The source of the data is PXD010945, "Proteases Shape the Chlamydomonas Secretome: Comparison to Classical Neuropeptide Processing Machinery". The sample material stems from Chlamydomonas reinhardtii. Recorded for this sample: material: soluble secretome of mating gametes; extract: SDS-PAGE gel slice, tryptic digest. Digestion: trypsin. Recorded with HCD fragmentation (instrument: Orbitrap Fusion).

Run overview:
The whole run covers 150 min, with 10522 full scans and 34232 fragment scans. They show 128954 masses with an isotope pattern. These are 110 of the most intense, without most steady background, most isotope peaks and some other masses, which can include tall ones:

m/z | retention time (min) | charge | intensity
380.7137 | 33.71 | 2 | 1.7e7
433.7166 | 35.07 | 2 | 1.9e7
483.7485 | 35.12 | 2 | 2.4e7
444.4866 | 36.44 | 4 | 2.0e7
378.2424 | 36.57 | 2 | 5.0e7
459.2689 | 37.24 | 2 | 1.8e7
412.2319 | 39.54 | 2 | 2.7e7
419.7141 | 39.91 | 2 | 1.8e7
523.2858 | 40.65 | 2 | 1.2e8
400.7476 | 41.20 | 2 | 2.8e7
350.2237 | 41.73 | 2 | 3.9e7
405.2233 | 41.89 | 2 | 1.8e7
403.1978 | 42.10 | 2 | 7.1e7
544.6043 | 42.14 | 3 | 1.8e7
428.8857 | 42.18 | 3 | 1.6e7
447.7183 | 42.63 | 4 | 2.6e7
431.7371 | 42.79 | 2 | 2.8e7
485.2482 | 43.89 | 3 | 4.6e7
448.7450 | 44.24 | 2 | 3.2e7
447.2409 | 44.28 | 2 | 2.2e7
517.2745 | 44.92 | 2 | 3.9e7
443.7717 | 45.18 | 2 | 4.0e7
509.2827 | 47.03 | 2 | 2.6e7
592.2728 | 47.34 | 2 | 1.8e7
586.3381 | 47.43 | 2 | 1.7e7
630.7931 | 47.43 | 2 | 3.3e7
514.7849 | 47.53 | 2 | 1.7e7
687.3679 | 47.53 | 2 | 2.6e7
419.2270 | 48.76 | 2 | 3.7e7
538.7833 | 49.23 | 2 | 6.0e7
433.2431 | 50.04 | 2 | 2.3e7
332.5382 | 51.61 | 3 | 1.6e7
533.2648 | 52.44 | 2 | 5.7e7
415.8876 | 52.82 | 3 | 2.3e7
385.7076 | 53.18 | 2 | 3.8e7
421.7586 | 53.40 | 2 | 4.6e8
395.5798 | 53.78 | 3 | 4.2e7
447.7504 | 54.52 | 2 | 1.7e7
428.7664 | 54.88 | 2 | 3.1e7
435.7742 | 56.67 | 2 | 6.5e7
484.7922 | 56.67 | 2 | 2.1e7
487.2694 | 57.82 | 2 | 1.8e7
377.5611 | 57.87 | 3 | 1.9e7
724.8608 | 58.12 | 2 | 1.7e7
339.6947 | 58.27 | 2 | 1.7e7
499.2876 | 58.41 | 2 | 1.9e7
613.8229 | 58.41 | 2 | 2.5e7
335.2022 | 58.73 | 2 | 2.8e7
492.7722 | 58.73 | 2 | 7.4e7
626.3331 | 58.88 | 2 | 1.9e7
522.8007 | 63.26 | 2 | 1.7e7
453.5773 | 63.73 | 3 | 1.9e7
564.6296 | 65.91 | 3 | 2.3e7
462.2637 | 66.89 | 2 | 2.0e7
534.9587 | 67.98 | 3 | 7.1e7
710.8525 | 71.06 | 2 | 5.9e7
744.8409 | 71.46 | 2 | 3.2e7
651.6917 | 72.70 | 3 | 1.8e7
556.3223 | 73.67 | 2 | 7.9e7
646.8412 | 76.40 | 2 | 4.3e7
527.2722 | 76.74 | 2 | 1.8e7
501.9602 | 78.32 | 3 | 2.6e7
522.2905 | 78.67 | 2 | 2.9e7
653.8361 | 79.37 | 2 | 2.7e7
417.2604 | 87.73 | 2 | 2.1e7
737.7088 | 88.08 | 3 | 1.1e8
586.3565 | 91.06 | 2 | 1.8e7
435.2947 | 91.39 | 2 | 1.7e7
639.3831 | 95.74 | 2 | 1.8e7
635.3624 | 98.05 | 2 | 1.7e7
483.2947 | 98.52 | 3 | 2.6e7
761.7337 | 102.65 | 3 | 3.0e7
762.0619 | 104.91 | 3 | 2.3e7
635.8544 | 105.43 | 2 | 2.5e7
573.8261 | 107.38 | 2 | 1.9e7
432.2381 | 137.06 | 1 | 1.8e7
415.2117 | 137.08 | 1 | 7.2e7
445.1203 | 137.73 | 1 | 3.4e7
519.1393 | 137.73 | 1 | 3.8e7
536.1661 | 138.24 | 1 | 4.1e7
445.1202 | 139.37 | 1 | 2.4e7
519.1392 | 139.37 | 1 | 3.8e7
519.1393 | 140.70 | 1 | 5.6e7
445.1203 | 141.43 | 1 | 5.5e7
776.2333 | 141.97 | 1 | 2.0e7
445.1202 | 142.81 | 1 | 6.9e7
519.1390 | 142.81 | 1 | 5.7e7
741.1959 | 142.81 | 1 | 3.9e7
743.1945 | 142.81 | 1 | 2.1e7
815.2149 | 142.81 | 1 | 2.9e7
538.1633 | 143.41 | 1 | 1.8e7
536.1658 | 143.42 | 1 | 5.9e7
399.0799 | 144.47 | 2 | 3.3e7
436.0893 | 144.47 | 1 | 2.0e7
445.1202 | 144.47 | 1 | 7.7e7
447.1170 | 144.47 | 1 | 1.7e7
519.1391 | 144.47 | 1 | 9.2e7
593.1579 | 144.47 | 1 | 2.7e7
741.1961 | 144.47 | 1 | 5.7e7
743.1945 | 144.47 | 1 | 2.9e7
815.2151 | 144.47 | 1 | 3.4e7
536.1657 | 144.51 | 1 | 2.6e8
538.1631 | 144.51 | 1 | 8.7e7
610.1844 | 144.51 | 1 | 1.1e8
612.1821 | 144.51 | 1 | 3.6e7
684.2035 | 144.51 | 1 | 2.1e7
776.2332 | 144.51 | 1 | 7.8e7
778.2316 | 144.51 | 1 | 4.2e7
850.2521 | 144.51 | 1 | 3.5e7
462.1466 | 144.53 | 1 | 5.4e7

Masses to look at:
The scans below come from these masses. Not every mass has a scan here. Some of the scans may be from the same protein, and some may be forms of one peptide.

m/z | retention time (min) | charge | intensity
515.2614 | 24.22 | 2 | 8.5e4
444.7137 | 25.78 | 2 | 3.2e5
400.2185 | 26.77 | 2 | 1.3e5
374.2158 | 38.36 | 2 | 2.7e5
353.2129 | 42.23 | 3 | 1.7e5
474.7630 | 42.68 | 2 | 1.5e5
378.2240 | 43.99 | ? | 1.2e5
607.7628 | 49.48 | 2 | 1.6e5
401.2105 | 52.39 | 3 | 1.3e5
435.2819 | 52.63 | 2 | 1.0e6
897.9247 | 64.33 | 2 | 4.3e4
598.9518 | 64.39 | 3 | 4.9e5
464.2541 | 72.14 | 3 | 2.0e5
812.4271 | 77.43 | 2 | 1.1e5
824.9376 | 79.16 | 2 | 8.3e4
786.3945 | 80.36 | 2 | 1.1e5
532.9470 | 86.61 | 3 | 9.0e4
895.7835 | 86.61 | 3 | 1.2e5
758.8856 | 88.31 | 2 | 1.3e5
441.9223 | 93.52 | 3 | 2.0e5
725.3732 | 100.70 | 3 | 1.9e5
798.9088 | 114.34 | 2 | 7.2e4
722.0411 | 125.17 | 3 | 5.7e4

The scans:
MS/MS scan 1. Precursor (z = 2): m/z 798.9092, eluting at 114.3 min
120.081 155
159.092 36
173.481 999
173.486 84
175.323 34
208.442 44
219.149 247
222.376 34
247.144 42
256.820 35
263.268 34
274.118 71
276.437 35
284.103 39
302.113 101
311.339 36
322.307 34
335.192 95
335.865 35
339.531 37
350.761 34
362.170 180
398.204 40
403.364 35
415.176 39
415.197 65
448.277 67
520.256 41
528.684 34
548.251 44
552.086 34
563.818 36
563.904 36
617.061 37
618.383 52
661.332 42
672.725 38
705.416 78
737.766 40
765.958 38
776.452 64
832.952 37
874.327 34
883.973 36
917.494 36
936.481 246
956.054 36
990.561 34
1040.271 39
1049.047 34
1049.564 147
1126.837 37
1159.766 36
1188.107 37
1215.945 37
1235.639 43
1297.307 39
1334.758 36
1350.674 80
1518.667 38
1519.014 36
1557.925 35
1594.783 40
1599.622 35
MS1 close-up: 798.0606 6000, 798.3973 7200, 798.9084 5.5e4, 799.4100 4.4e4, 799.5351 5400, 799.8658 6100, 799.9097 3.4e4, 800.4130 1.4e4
Best candidate: FVDWLC(+57.02)ASGLLTSK
Certainty: 0.99
Also possible: none close
Protein: Thiamine pyrimidine synthase (CHLRE_07g332450v5, A8IGU4)
Assigned peaks: y(3) = 335.192, y(4) = 448.277, y(6) = 618.383, y(7) = 705.416, y(8) = 776.452, y(9) = 936.481, y(10) = 1049.564, y(11) = 1235.639, y(12) = 1350.674, b(2) = 247.144, b(3) = 362.170, b(4) = 548.251, b(5) = 661.332, a(2) = 219.149, a(4) = 520.256, int DWL = 415.197, immonium F = 120.081, immonium W = 159.092

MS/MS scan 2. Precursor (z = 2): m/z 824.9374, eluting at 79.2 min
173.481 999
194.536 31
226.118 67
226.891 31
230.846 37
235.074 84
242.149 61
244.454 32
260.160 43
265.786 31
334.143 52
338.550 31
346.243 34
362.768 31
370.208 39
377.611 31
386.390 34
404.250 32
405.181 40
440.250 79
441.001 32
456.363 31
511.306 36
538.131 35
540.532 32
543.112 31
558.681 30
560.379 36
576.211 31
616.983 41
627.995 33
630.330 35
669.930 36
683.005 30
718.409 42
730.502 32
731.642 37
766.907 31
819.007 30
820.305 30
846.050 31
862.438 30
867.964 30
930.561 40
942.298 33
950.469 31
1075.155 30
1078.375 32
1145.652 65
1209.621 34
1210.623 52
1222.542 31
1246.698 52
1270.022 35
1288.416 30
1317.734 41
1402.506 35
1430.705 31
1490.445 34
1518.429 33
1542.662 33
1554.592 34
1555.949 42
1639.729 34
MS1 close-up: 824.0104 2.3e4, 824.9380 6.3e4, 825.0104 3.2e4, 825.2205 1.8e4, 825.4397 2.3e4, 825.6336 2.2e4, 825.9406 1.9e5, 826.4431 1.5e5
Best candidate: ITPGAPGPSAAAQAAQQL
Certainty: 0.60
Also possible: none of these (confidence 0.40)
Protein: DUF7886 domain-containing protein (CHLRE_03g188450v5, A8IRR5), if the peptide is right
Assigned peaks: y(2) = 260.160, y(13) = 1209.621, b(5) = 440.250, y(2)-H2O = 242.149, y(3)-H2O = 370.208

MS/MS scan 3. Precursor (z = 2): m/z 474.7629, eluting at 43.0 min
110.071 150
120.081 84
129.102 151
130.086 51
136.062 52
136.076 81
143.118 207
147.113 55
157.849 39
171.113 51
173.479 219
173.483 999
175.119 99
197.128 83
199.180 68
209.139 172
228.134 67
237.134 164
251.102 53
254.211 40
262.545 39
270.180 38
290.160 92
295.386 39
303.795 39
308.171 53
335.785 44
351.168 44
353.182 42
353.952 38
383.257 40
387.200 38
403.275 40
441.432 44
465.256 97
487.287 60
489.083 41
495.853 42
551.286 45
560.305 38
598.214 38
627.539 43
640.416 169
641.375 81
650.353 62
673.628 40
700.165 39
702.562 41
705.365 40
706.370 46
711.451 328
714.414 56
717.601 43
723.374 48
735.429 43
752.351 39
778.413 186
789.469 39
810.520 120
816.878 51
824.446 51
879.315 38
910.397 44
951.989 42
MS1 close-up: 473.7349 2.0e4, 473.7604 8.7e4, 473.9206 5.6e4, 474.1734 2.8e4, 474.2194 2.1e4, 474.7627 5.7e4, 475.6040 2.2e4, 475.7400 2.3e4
Best candidate: AVGAVSLM(+15.99)GK
Certainty: 0.90
Also possible: none close
Protein: Glutamyl-tRNA reductase binding protein (GluTRBP, E9N731)
Assigned peaks: y(1) = 147.113, y(3) = 351.168, y(5) = 551.286, y(6) = 650.353, y(8) = 778.413, b(2) = 171.113, b(3) = 228.134, y(1)-H2O = 129.102, y(1)-NH3 = 130.086, y(5)-CH4SO = 487.287, y(8)-CH4SO = 714.414, a(2) = 143.118

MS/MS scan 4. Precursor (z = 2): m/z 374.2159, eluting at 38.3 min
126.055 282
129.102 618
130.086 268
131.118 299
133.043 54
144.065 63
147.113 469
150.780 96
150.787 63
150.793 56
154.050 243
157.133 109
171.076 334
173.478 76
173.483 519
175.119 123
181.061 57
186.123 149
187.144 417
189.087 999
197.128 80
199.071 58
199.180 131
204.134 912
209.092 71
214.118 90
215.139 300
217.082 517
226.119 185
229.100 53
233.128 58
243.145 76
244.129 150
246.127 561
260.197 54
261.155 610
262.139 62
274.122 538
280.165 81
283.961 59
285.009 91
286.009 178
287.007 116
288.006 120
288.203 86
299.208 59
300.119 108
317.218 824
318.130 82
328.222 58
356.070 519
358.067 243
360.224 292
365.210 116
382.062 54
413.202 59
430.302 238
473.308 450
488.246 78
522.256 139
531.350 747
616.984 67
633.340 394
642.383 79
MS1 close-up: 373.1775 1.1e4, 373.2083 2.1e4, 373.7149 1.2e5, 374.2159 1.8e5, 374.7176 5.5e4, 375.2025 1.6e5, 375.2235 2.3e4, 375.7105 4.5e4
Best candidate: SETLLGK
Certainty: 0.99
Also possible: none close
Protein: NADP-dependent oxidoreductase domain-containing protein (CHLRE_14g630400v5, A0A2K3CYM5)
Assigned peaks: y(1) = 147.113, y(2) = 204.134, y(3) = 317.218, y(4) = 430.302, y(5) = 531.350, b(2) = 217.082, b(3) = 318.130, y(1)-H2O = 129.102, y(1)-NH3 = 130.086, y(2)-H2O = 186.123, y(3)-H2O = 299.208, y(6)-H2O = 642.383, b(2)-H2O = 199.071, b(3)-H2O = 300.119, b(4)-H2O = 413.202, a(2) = 189.087, prec-H2O^2 = 365.210, int TLL = 328.222

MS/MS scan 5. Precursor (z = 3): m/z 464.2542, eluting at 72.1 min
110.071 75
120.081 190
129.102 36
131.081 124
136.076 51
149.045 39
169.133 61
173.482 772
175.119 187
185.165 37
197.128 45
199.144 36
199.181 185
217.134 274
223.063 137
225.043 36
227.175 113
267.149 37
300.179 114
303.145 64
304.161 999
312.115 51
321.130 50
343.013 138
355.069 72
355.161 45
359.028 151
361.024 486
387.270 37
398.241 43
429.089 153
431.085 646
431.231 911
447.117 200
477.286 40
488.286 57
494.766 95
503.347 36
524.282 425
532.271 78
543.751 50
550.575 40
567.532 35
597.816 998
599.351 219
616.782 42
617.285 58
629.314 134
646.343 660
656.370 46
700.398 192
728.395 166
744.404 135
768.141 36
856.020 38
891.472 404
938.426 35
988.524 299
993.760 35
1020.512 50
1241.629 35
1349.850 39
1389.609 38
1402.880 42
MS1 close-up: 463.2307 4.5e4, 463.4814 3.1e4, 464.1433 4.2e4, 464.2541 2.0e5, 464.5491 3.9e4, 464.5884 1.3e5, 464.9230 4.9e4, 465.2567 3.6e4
Best candidate: VPFYRPVLDER
Certainty: 0.99
Also possible: none close
Protein: Glutamyl-tRNA reductase binding protein (GluTRBP, E9N731)
Assigned peaks: y(1) = 175.119, y(2) = 304.161, y(4) = 532.271, y(6) = 728.395, y(8)^2 = 524.282, y(9)^2 = 597.816, y(10)^2 = 646.343, y(10)^3 = 431.231, b(2) = 197.128, a(2) = 169.133, immonium F = 120.081, immonium Y = 136.076

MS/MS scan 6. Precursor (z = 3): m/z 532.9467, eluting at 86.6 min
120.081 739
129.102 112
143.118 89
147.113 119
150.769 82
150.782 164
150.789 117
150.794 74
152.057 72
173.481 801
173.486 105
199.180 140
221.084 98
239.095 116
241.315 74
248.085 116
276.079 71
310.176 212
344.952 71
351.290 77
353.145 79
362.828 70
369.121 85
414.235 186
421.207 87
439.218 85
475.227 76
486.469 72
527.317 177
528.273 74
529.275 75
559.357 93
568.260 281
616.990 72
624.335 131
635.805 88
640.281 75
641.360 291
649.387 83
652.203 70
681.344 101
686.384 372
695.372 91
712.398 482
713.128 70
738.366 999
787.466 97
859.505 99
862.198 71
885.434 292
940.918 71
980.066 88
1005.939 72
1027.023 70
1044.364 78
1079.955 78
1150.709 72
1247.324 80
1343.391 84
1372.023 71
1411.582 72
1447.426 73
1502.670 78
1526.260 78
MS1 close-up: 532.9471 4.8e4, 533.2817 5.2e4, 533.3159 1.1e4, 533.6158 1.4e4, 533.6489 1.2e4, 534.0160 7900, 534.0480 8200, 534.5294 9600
Best candidate: KGVELNAFGLEEYK
Certainty: 0.99
Also possible: none close
Protein: Thiamine pyrimidine synthase (CHLRE_07g332450v5, A8IGU4)
Assigned peaks: y(1) = 147.113, y(2) = 310.176, y(3) = 439.218, y(4) = 568.260, y(5) = 681.344, y(6) = 738.366, y(7) = 885.434, b(4) = 414.235, b(5) = 527.317, b(6) = 641.360, b(7) = 712.398, y(1)-H2O = 129.102, y(3)-H2O = 421.207, b(6)-NH3 = 624.335, b(7)-NH3 = 695.372, immonium F = 120.081

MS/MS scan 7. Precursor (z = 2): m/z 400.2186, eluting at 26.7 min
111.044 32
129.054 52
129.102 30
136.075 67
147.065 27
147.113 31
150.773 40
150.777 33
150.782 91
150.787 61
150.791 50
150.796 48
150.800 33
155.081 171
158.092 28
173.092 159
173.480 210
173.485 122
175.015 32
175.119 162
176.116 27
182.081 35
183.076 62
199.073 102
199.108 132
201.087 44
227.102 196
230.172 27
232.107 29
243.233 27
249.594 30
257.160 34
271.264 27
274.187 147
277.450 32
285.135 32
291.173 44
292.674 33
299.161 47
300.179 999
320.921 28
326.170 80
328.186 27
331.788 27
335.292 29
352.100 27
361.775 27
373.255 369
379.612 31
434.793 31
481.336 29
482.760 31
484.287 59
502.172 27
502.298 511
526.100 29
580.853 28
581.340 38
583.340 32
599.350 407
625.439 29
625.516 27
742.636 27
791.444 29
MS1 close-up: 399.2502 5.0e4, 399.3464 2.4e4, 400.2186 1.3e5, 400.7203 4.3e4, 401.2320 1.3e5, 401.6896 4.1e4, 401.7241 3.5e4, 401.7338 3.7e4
Best candidate: EAPEVVR
Certainty: 0.99
Also possible: none close
Protein: Glutamyl-tRNA reductase binding protein (GluTRBP, E9N731)
Assigned peaks: y(1) = 175.119, y(2) = 274.187, y(3) = 373.255, y(4) = 502.298, y(5) = 599.350, y(5)^2 = 300.179, b(2) = 201.087, y(1)-NH3 = 158.092, y(2)-NH3 = 257.160, y(4)-H2O = 484.287, y(5)-H2O = 581.340, y(5)-H2O^2 = 291.173, b(2)-H2O = 183.076, a(2) = 173.092, int PE-CO = 199.108, int PE = 227.102, int PEV = 326.170, int EVV = 328.186

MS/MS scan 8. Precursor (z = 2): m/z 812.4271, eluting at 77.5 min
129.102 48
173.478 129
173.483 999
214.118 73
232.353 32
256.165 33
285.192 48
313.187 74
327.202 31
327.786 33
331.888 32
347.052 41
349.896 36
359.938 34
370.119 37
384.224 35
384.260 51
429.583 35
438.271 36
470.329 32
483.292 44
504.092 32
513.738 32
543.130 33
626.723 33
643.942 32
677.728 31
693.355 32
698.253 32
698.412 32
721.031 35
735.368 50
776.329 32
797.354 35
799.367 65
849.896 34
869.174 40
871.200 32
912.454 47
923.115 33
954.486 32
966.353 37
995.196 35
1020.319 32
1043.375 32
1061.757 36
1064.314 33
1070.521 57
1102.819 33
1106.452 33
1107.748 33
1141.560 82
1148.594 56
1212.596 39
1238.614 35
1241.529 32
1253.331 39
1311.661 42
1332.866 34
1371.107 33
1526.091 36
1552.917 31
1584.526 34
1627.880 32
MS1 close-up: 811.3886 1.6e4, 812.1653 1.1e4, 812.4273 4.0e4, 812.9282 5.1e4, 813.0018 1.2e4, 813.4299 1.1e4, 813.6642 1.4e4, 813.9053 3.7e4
Best candidate: GVGVVAASALSM(+15.99)GM(+15.99)LTK
Certainty: 0.90
Also possible: none close
Protein: NADP-dependent oxidoreductase domain-containing protein (CHLRE_14g630400v5, A0A2K3CYM5)
Assigned peaks: y(7) = 799.367, y(8) = 912.454, y(10) = 1070.521, y(11) = 1141.560, y(12) = 1212.596, y(13) = 1311.661, b(3) = 214.118, b(4) = 313.187, b(6) = 483.292, y(7)-CH4SO = 735.368, y(12)-CH4SO = 1148.594, a(2) = 129.102, a(4) = 285.192

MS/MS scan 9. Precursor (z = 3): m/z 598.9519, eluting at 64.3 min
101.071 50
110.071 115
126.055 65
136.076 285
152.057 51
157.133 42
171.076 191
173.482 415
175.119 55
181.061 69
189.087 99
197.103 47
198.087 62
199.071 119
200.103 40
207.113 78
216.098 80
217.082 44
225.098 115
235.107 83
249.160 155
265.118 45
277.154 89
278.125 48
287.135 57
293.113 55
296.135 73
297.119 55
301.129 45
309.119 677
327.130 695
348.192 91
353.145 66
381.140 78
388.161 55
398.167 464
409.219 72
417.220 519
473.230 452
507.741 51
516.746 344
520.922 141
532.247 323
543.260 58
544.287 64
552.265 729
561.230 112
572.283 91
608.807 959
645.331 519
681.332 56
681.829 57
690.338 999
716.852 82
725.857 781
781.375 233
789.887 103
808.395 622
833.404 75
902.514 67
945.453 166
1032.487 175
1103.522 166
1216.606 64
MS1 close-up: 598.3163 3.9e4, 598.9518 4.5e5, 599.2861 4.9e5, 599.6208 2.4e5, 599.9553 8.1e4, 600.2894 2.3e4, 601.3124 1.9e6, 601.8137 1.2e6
Best candidate: ESQAYLASHYLDGQGR
Certainty: 0.99
Also possible: none close
Protein: Thiamine pyrimidine synthase (CHLRE_07g332450v5, A8IGU4)
Assigned peaks: y(1) = 175.119, y(4) = 417.220, y(5) = 532.247, y(6) = 645.331, y(7) = 808.395, y(8) = 945.453, y(8)^2 = 473.230, y(9) = 1032.487, y(9)^2 = 516.746, y(10) = 1103.522, y(10)^2 = 552.265, y(11) = 1216.606, y(11)^2 = 608.807, y(12)^2 = 690.338, y(13)^2 = 725.857, y(14)^2 = 789.887, y(15)^2 = 833.404, b(2) = 217.082, y(9)-H2O^2 = 507.741, y(10)-H2O^2 = 543.260, y(12)-H2O^2 = 681.332, y(12)-NH3^2 = 681.829, y(13)-H2O^2 = 716.852, y(14)-NH3^2 = 781.375, b(2)-H2O = 199.071, b(3)-H2O = 327.130, b(4)-H2O = 398.167, b(5)-H2O = 561.230, a(2) = 189.087, int SH-CO = 197.103, int SQ-H2O = 198.087, int QA = 200.103, int AY-CO = 207.113, int SQ = 216.098, int SH = 225.098, int AY = 235.107, int YL-CO = 249.160, int YL = 277.154, int ASH-H2O = 278.125, int SQA = 287.135, int ASH = 296.135, int HY = 301.129, int AYL = 348.192, int SHY = 388.161, int LASH = 409.219, immonium Q = 101.071, immonium H = 110.071, immonium Y = 136.076

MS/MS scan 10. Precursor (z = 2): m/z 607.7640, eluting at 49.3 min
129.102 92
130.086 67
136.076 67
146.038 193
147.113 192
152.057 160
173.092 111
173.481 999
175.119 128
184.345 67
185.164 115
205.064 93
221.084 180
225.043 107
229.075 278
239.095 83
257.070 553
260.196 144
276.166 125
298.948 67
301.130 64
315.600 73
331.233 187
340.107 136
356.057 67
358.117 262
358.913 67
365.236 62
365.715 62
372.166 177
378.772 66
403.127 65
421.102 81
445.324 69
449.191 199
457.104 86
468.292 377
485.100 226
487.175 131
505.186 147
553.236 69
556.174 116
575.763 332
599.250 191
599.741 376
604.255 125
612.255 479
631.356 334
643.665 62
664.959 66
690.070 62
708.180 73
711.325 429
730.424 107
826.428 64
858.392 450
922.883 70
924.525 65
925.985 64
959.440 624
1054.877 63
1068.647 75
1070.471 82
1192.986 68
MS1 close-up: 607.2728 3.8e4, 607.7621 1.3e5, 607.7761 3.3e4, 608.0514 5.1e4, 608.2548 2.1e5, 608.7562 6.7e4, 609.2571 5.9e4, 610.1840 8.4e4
Best candidate: no confident match

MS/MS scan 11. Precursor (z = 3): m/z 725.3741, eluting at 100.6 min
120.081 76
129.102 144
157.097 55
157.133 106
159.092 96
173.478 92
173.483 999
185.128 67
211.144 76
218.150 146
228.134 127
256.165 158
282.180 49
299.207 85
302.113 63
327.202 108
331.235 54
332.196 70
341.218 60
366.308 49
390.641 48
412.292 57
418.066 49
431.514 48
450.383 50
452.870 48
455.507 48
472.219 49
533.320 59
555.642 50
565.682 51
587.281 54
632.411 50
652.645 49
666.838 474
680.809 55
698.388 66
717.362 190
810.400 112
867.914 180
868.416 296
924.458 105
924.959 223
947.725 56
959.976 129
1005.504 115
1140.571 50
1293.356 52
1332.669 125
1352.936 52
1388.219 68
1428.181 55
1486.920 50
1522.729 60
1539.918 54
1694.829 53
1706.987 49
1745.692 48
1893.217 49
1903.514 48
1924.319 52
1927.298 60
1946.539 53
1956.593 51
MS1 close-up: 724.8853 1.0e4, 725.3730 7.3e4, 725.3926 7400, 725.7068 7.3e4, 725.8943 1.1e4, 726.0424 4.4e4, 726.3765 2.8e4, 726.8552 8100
Best candidate: VGVALDWTPNTNHAGFYIAK
Certainty: 0.99
Also possible: none close
Protein: Thiamine pyrimidine synthase (CHLRE_07g332450v5, A8IGU4)
Assigned peaks: y(2) = 218.150, y(3) = 331.235, y(6) = 698.388, y(12) = 1332.669, y(12)^2 = 666.838, y(13)^2 = 717.362, y(14)^2 = 810.400, y(15)^2 = 867.914, y(16)^2 = 924.458, y(17)^2 = 959.976, b(2) = 157.097, b(3) = 256.165, b(4) = 327.202, b(19)-H2O^2 = 1005.504, a(2) = 129.102, a(4) = 299.207, int GVA = 228.134, int GVAL = 341.218, immonium F = 120.081, immonium W = 159.092, y(15)^2+i = 868.416, y(16)^2+i = 924.959

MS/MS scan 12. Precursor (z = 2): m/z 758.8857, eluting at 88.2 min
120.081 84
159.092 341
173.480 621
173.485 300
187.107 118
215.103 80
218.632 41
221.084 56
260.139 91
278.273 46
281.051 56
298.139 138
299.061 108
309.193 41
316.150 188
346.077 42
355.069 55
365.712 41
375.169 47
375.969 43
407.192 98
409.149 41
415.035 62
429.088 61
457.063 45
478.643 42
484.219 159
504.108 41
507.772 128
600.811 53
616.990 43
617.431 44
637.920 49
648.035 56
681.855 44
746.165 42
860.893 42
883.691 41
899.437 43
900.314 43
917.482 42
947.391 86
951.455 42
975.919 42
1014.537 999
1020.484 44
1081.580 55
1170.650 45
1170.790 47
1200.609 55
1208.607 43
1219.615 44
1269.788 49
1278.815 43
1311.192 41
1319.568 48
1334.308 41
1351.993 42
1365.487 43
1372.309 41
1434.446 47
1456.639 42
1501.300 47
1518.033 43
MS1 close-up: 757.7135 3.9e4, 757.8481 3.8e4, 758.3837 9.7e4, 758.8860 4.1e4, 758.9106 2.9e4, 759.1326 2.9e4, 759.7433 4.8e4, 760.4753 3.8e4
Best candidate: DVTWPSGRPLPAGY selected as M+1
Certainty: 0.90
Also possible: none close
Protein: NADP-dependent oxidoreductase domain-containing protein (CHLRE_14g630400v5, A0A2K3CYM5)
Assigned peaks: y(4) = 407.192, y(9) = 917.482, y(10) = 1014.537, y(10)^2 = 507.772, y(11) = 1200.609, y(11)^2 = 600.811, b(2) = 215.103, b(3) = 316.150, b(8) = 899.437, b(3)-H2O = 298.139, b(4)-H2O = 484.219, a(2) = 187.107, immonium W = 159.092

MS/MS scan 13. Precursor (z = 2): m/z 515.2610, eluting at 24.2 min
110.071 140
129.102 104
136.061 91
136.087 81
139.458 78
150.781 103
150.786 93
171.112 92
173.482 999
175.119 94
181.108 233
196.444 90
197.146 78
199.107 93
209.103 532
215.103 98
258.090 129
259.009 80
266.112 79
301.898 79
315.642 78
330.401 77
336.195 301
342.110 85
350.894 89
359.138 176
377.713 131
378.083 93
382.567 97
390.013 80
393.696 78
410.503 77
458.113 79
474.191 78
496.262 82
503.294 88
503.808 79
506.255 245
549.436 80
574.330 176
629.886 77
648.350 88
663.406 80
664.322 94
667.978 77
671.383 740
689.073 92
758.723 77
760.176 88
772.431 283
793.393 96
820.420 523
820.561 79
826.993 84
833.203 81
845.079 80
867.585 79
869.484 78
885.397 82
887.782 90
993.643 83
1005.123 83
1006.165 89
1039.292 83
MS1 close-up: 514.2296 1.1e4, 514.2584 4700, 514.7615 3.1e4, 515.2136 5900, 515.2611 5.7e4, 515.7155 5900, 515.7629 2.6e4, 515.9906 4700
Best candidate: C(+57.02)PTPAQTVR
Certainty: 0.99
Also possible: none close
Protein: Glutamyl-tRNA reductase binding protein (GluTRBP, E9N731)
Assigned peaks: y(1) = 175.119, y(4) = 503.294, y(5) = 574.330, y(6) = 671.383, y(6)^2 = 336.195, y(7) = 772.431, y(8) = 869.484, b(2) = 258.090, b(3) = 359.138, y(7)-H2O^2 = 377.713, prec-H2O^2 = 506.255

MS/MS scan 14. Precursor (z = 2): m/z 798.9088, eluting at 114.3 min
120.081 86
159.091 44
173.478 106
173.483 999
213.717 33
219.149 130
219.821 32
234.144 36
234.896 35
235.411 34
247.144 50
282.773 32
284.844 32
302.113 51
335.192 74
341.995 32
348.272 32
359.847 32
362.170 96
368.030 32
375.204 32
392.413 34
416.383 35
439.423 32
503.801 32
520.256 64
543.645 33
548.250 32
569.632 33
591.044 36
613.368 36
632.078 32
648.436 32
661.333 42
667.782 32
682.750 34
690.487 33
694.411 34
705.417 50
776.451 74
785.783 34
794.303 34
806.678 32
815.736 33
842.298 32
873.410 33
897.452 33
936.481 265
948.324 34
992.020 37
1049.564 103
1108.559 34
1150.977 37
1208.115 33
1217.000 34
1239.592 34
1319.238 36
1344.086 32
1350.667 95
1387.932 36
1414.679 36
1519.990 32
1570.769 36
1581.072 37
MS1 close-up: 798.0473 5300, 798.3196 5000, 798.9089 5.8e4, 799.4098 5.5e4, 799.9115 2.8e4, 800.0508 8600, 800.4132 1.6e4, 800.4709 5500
Same precursor as scan 1 and at about the same time. Recurring here: scan 1's b(4), b(5), y(3), y(7), y(8), y(9), y(10) and y(12).
Best candidate: FVDWLC(+57.02)ASGLLTSK
Certainty: 0.99
Also possible: none close
Protein: Thiamine pyrimidine synthase (CHLRE_07g332450v5, A8IGU4)
Assigned peaks: y(2) = 234.144, y(3) = 335.192, y(7) = 705.417, y(8) = 776.451, y(9) = 936.481, y(10) = 1049.564, y(12) = 1350.667, b(2) = 247.144, b(3) = 362.170, b(4) = 548.250, b(5) = 661.333, a(2) = 219.149, a(4) = 520.256, immonium F = 120.081, immonium W = 159.091

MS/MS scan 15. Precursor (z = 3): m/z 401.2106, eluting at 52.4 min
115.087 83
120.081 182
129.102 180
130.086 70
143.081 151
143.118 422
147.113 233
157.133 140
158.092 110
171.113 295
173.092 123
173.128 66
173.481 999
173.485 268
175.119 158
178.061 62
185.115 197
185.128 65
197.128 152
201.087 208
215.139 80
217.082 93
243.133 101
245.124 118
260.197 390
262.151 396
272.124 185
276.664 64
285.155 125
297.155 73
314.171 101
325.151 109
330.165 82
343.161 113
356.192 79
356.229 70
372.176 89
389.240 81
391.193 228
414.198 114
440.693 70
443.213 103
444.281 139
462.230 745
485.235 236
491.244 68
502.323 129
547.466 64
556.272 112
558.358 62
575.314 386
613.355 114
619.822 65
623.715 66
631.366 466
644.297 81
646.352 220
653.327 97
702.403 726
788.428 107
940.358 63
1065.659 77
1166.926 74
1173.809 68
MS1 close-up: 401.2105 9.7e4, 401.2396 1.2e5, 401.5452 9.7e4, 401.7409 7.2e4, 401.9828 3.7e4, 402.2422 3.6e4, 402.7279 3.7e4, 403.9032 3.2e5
Best candidate: AAAAEAAALAESR
Certainty: 0.99
Also possible: none close
Protein: NADP-dependent oxidoreductase domain-containing protein (CHLRE_14g630400v5, A0A2K3CYM5)
Assigned peaks: y(1) = 175.119, y(2) = 262.151, y(3) = 391.193, y(4) = 462.230, y(5) = 575.314, y(6) = 646.352, y(8) = 788.428, b(2) = 143.081, b(4) = 285.155, b(5) = 414.198, b(6) = 485.235, b(7) = 556.272, y(1)-NH3 = 158.092, y(2)-NH3 = 245.124, a(2) = 115.087, int AAE = 272.124, int LAE = 314.171, int AAAE = 343.161

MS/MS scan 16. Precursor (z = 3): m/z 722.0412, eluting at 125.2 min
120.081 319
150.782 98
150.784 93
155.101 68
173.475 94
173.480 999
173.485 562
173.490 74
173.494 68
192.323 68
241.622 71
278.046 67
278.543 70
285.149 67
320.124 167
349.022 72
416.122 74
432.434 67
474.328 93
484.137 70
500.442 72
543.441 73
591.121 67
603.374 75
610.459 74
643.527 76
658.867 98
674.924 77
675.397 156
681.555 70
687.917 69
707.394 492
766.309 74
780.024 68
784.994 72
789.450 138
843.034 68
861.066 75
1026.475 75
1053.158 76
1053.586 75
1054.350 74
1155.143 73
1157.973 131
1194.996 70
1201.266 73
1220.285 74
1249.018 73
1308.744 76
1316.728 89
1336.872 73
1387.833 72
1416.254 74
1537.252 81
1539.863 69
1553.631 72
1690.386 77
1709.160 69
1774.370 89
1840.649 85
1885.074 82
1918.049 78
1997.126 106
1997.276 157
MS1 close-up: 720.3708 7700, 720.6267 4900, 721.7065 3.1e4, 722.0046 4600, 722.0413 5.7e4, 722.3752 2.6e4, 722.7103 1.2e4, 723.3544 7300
Best candidate: GDFLESTPPM(+15.99)LGIWETLLK selected as M+1
Certainty: 0.90
Also possible: none close
Protein: Thiamine pyrimidine synthase (CHLRE_07g332450v5, A8IGU4)
Assigned peaks: y(4) = 474.328, y(5) = 603.374, y(6) = 789.450, y(11) = 1316.728, y(11)^2 = 658.867, y(12)^2 = 707.394, b(3) = 320.124, y(12)-CH4SO^2 = 675.397, immonium F = 120.081

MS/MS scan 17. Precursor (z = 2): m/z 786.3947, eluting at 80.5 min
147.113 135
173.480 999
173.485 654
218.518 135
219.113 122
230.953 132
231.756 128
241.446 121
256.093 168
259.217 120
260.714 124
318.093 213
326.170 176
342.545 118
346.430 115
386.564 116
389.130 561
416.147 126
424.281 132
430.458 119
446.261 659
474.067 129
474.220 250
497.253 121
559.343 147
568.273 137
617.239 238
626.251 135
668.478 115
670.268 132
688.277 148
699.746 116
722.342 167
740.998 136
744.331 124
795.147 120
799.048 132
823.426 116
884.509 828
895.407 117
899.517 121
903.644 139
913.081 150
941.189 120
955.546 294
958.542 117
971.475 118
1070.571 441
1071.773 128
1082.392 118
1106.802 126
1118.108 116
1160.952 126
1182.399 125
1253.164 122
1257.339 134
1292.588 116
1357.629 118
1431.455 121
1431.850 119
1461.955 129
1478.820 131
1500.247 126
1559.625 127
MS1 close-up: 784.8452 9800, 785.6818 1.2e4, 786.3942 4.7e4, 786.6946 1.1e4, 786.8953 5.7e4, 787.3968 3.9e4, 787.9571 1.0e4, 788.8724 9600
Best candidate: ASDDIDAPLDLPTTK
Certainty: 0.99
Also possible: none close
Protein: DUF7886 domain-containing protein (CHLRE_03g188450v5, A8IRR5)
Assigned peaks: y(1) = 147.113, y(4) = 446.261, y(5) = 559.343, y(8) = 884.509, y(9) = 955.546, y(10) = 1070.571, b(4) = 389.130, b(6) = 617.239, b(7) = 688.277, b(3)-H2O = 256.093, b(7)-H2O = 670.268, int SDD = 318.093, int PLD = 326.170

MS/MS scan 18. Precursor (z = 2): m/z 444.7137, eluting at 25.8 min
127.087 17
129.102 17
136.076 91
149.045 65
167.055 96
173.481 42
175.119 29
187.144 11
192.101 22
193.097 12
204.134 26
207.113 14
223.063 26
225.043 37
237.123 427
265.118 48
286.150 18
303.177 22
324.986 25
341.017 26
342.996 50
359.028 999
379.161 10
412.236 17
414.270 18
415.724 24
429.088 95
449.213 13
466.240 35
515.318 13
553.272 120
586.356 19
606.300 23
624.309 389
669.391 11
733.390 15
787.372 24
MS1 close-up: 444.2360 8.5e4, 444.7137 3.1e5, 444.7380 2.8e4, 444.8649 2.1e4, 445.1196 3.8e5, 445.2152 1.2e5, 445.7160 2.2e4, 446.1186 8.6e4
Best candidate: TYASYGAR
Certainty: 0.99
Also possible: none close
Protein: Thiamine pyrimidine synthase (CHLRE_07g332450v5, A8IGU4)
Assigned peaks: y(1) = 175.119, y(3) = 303.177, y(4) = 466.240, y(5) = 553.272, y(6) = 624.309, y(7) = 787.372, b(2) = 265.118, y(3)-NH3 = 286.150, y(4)-NH3 = 449.213, y(6)-H2O = 606.300, a(2) = 237.123, int ASYG = 379.161, immonium Y = 136.076

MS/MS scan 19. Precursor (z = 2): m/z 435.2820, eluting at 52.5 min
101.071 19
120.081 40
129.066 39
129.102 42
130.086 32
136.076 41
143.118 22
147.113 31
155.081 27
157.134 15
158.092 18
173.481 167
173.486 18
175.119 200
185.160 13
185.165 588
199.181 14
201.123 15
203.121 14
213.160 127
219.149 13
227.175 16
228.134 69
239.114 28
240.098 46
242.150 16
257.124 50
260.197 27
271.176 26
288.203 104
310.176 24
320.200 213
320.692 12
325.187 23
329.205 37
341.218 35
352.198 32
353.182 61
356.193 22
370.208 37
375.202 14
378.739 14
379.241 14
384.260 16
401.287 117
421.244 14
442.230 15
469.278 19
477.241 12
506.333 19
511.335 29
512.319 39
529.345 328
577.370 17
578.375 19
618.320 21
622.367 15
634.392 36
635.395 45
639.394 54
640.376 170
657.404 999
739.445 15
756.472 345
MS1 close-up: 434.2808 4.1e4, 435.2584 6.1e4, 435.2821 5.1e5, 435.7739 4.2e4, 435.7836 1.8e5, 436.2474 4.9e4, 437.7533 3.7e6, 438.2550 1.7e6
Best candidate: IVQQLIR
Certainty: 0.95
Also possible: none close
Protein: Thiamine pyrimidine synthase (CHLRE_07g332450v5, A8IGU4)
Assigned peaks: y(1) = 175.119, y(2) = 288.203, y(3) = 401.287, y(4) = 529.345, y(5) = 657.404, y(5)^2 = 329.205, y(6) = 756.472, y(6)^2 = 378.739, b(2) = 213.160, b(3) = 341.218, b(4) = 469.278, y(1)-NH3 = 158.092, y(2)-NH3 = 271.176, y(3)-NH3 = 384.260, y(4)-H2O = 511.335, y(4)-NH3 = 512.319, y(5)-NH3 = 640.376, y(5)-NH3^2 = 320.692, y(6)-NH3 = 739.445, a(2) = 185.165, int LI-CO = 199.181, int LI = 227.175, int VQ = 228.134, int QL = 242.150, int QQ = 257.124, int VQQ = 356.193, int QQL = 370.208, immonium Q = 101.071

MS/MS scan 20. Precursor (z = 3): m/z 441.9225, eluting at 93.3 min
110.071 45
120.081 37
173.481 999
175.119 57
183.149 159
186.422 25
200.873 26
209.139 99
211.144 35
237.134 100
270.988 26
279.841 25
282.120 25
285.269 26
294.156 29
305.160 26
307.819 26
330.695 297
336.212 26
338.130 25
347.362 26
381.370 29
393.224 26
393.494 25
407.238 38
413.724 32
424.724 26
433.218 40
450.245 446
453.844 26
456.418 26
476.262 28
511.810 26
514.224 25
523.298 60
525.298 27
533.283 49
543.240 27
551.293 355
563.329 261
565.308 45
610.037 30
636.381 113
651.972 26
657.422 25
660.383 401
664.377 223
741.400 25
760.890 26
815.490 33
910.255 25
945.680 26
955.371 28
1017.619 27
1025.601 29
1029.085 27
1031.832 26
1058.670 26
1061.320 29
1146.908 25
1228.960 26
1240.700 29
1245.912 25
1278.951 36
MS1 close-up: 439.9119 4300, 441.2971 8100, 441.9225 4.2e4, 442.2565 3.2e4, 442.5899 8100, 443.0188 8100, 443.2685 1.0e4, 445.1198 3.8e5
Best candidate: HVGISGLPLGAFR
Certainty: 0.99
Also possible: none close
Protein: NADP-dependent oxidoreductase domain-containing protein (CHLRE_14g630400v5, A0A2K3CYM5)
Assigned peaks: y(1) = 175.119, y(3) = 393.224, y(4) = 450.245, y(5) = 563.329, y(6) = 660.383, y(6)^2 = 330.695, b(2) = 237.134, b(3) = 294.156, b(4) = 407.238, b(6) = 551.293, b(7) = 664.377, y(2)-NH3 = 305.160, y(4)-NH3 = 433.218, b(5)-H2O = 476.262, b(6)-H2O = 533.283, a(2) = 209.139, a(6) = 523.298, a(7) = 636.381, int LP-CO = 183.149, int LP = 211.144, immonium H = 110.071, immonium F = 120.081

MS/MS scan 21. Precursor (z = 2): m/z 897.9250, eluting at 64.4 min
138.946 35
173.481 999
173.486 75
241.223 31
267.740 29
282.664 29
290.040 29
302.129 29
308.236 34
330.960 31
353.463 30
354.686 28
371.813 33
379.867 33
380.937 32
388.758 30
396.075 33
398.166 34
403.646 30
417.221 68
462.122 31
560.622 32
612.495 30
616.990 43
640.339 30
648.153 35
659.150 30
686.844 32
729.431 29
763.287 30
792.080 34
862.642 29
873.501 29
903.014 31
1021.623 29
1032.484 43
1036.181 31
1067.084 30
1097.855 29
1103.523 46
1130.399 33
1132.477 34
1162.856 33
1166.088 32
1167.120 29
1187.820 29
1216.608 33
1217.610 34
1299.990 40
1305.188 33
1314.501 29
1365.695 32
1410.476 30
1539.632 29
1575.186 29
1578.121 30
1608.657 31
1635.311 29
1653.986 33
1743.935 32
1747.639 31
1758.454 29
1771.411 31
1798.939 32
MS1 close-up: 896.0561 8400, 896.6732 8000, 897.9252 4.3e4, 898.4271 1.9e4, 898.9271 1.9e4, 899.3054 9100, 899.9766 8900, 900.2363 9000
Same neutral mass as scan 9, in a different charge state and at about the same time. Recurring here: that scan's y(4), y(9), y(10) and y(11).
Best candidate: ESQAYLASHYLDGQGR
Certainty: 0.90
Also possible: none close
Protein: Thiamine pyrimidine synthase (CHLRE_07g332450v5, A8IGU4)
Assigned peaks: y(4) = 417.221, y(9) = 1032.484, y(10) = 1103.523, y(11) = 1216.608, b(4)-H2O = 398.166, y(11)+i = 1217.610

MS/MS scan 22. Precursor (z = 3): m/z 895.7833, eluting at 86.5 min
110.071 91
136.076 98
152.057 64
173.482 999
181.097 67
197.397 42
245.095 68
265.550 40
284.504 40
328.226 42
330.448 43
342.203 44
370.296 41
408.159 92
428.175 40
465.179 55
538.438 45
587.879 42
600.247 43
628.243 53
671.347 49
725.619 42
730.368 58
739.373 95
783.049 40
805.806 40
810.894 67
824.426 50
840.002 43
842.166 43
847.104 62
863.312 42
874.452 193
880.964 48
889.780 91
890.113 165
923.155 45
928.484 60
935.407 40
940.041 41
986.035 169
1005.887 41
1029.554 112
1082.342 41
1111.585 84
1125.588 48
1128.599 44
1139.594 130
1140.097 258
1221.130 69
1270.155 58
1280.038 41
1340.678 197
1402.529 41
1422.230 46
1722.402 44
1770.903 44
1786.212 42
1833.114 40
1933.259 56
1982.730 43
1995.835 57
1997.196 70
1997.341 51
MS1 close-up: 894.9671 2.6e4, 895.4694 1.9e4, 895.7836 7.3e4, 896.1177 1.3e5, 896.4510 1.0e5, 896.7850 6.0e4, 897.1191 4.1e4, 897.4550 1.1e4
Best candidate: M(+15.99)PYGYSPLLVAHPDTVSNQPEVVR
Certainty: 0.90
Also possible: none close
Protein: Thiamine pyrimidine synthase (CHLRE_07g332450v5, A8IGU4)
Assigned peaks: y(8) = 928.484, y(10) = 1128.599, y(12) = 1340.678, y(13)^2 = 739.373, y(15)^2 = 824.426, y(16)^2 = 880.964, y(18)^2 = 986.035, y(19)^2 = 1029.554, y(21)^2 = 1139.594, y(22)^2 = 1221.130, b(2) = 245.095, b(3) = 408.159, b(4) = 465.179, b(5) = 628.243, y(13)-H2O^2 = 730.368, b(2)-CH4SO = 181.097, a(5) = 600.247, prec-CH4SO^3 = 874.452, prec-H2O^3 = 889.780, prec-NH3^3 = 890.113, immonium H = 110.071, immonium Y = 136.076, y(21)^2+i = 1140.097

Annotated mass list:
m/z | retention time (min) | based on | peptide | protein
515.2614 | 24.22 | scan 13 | C(+57.02)PTPAQTVR | GluTRBP
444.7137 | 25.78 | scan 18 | TYASYGAR | Thiamine pyrimidine synthase (A8IGU4)
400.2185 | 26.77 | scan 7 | EAPEVVR | GluTRBP
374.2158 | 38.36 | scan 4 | SETLLGK | NADP-dependent oxidoreductase domain-containing protein (A0A2K3CYM5)
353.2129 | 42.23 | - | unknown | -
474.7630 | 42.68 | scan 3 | AVGAVSLM(+15.99)GK | GluTRBP
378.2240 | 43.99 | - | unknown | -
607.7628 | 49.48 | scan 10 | unknown | -
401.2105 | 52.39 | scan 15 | AAAAEAAALAESR | NADP-dependent oxidoreductase domain-containing protein (A0A2K3CYM5)
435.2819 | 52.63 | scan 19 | IVQQLIR | Thiamine pyrimidine synthase (A8IGU4)
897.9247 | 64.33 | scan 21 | ESQAYLASHYLDGQGR | Thiamine pyrimidine synthase (A8IGU4)
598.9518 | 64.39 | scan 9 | ESQAYLASHYLDGQGR | Thiamine pyrimidine synthase (A8IGU4)
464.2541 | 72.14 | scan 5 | VPFYRPVLDER | GluTRBP
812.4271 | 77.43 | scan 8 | GVGVVAASALSM(+15.99)GM(+15.99)LTK | NADP-dependent oxidoreductase domain-containing protein (A0A2K3CYM5)
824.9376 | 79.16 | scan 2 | ITPGAPGPSAAAQAAQQL (uncertain) | DUF7886 domain-containing protein (A8IRR5), if the peptide is right
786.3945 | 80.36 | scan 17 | ASDDIDAPLDLPTTK | DUF7886 domain-containing protein (A8IRR5)
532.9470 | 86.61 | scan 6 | KGVELNAFGLEEYK | Thiamine pyrimidine synthase (A8IGU4)
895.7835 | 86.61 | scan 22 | M(+15.99)PYGYSPLLVAHPDTVSNQPEVVR | Thiamine pyrimidine synthase (A8IGU4)
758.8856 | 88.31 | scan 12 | DVTWPSGRPLPAGY selected as M+1 | NADP-dependent oxidoreductase domain-containing protein (A0A2K3CYM5)
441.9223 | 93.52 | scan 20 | HVGISGLPLGAFR | NADP-dependent oxidoreductase domain-containing protein (A0A2K3CYM5)
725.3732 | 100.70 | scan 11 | VGVALDWTPNTNHAGFYIAK | Thiamine pyrimidine synthase (A8IGU4)
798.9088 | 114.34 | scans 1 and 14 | FVDWLC(+57.02)ASGLLTSK | Thiamine pyrimidine synthase (A8IGU4)
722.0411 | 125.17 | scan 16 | GDFLESTPPM(+15.99)LGIWETLLK selected as M+1 | Thiamine pyrimidine synthase (A8IGU4)

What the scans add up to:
- Scans 1, 6, 9, 11, 14, 16, 18, 19, 21 and 22: 8 peptides of Thiamine pyrimidine synthase (CHLRE_07g332450v5, A8IGU4). These scans cover residues 6-25, 119-126, 131-137, 143-161, 181-218, 267-282 and 294-307 of its 357 residues.
- Scans 3, 5, 7 and 13: 4 peptides of Glutamyl-tRNA reductase binding protein (GluTRBP, E9N731). These scans cover residues 59-67, 136-145 and 246-263 of its 298 residues.
- Scans 4, 8, 12, 15 and 20: 5 peptides of NADP-dependent oxidoreductase domain-containing protein (CHLRE_14g630400v5, A0A2K3CYM5). These scans cover residues 71-77, 161-173, 211-227, 242-254 and 340-353 of its 353 residues.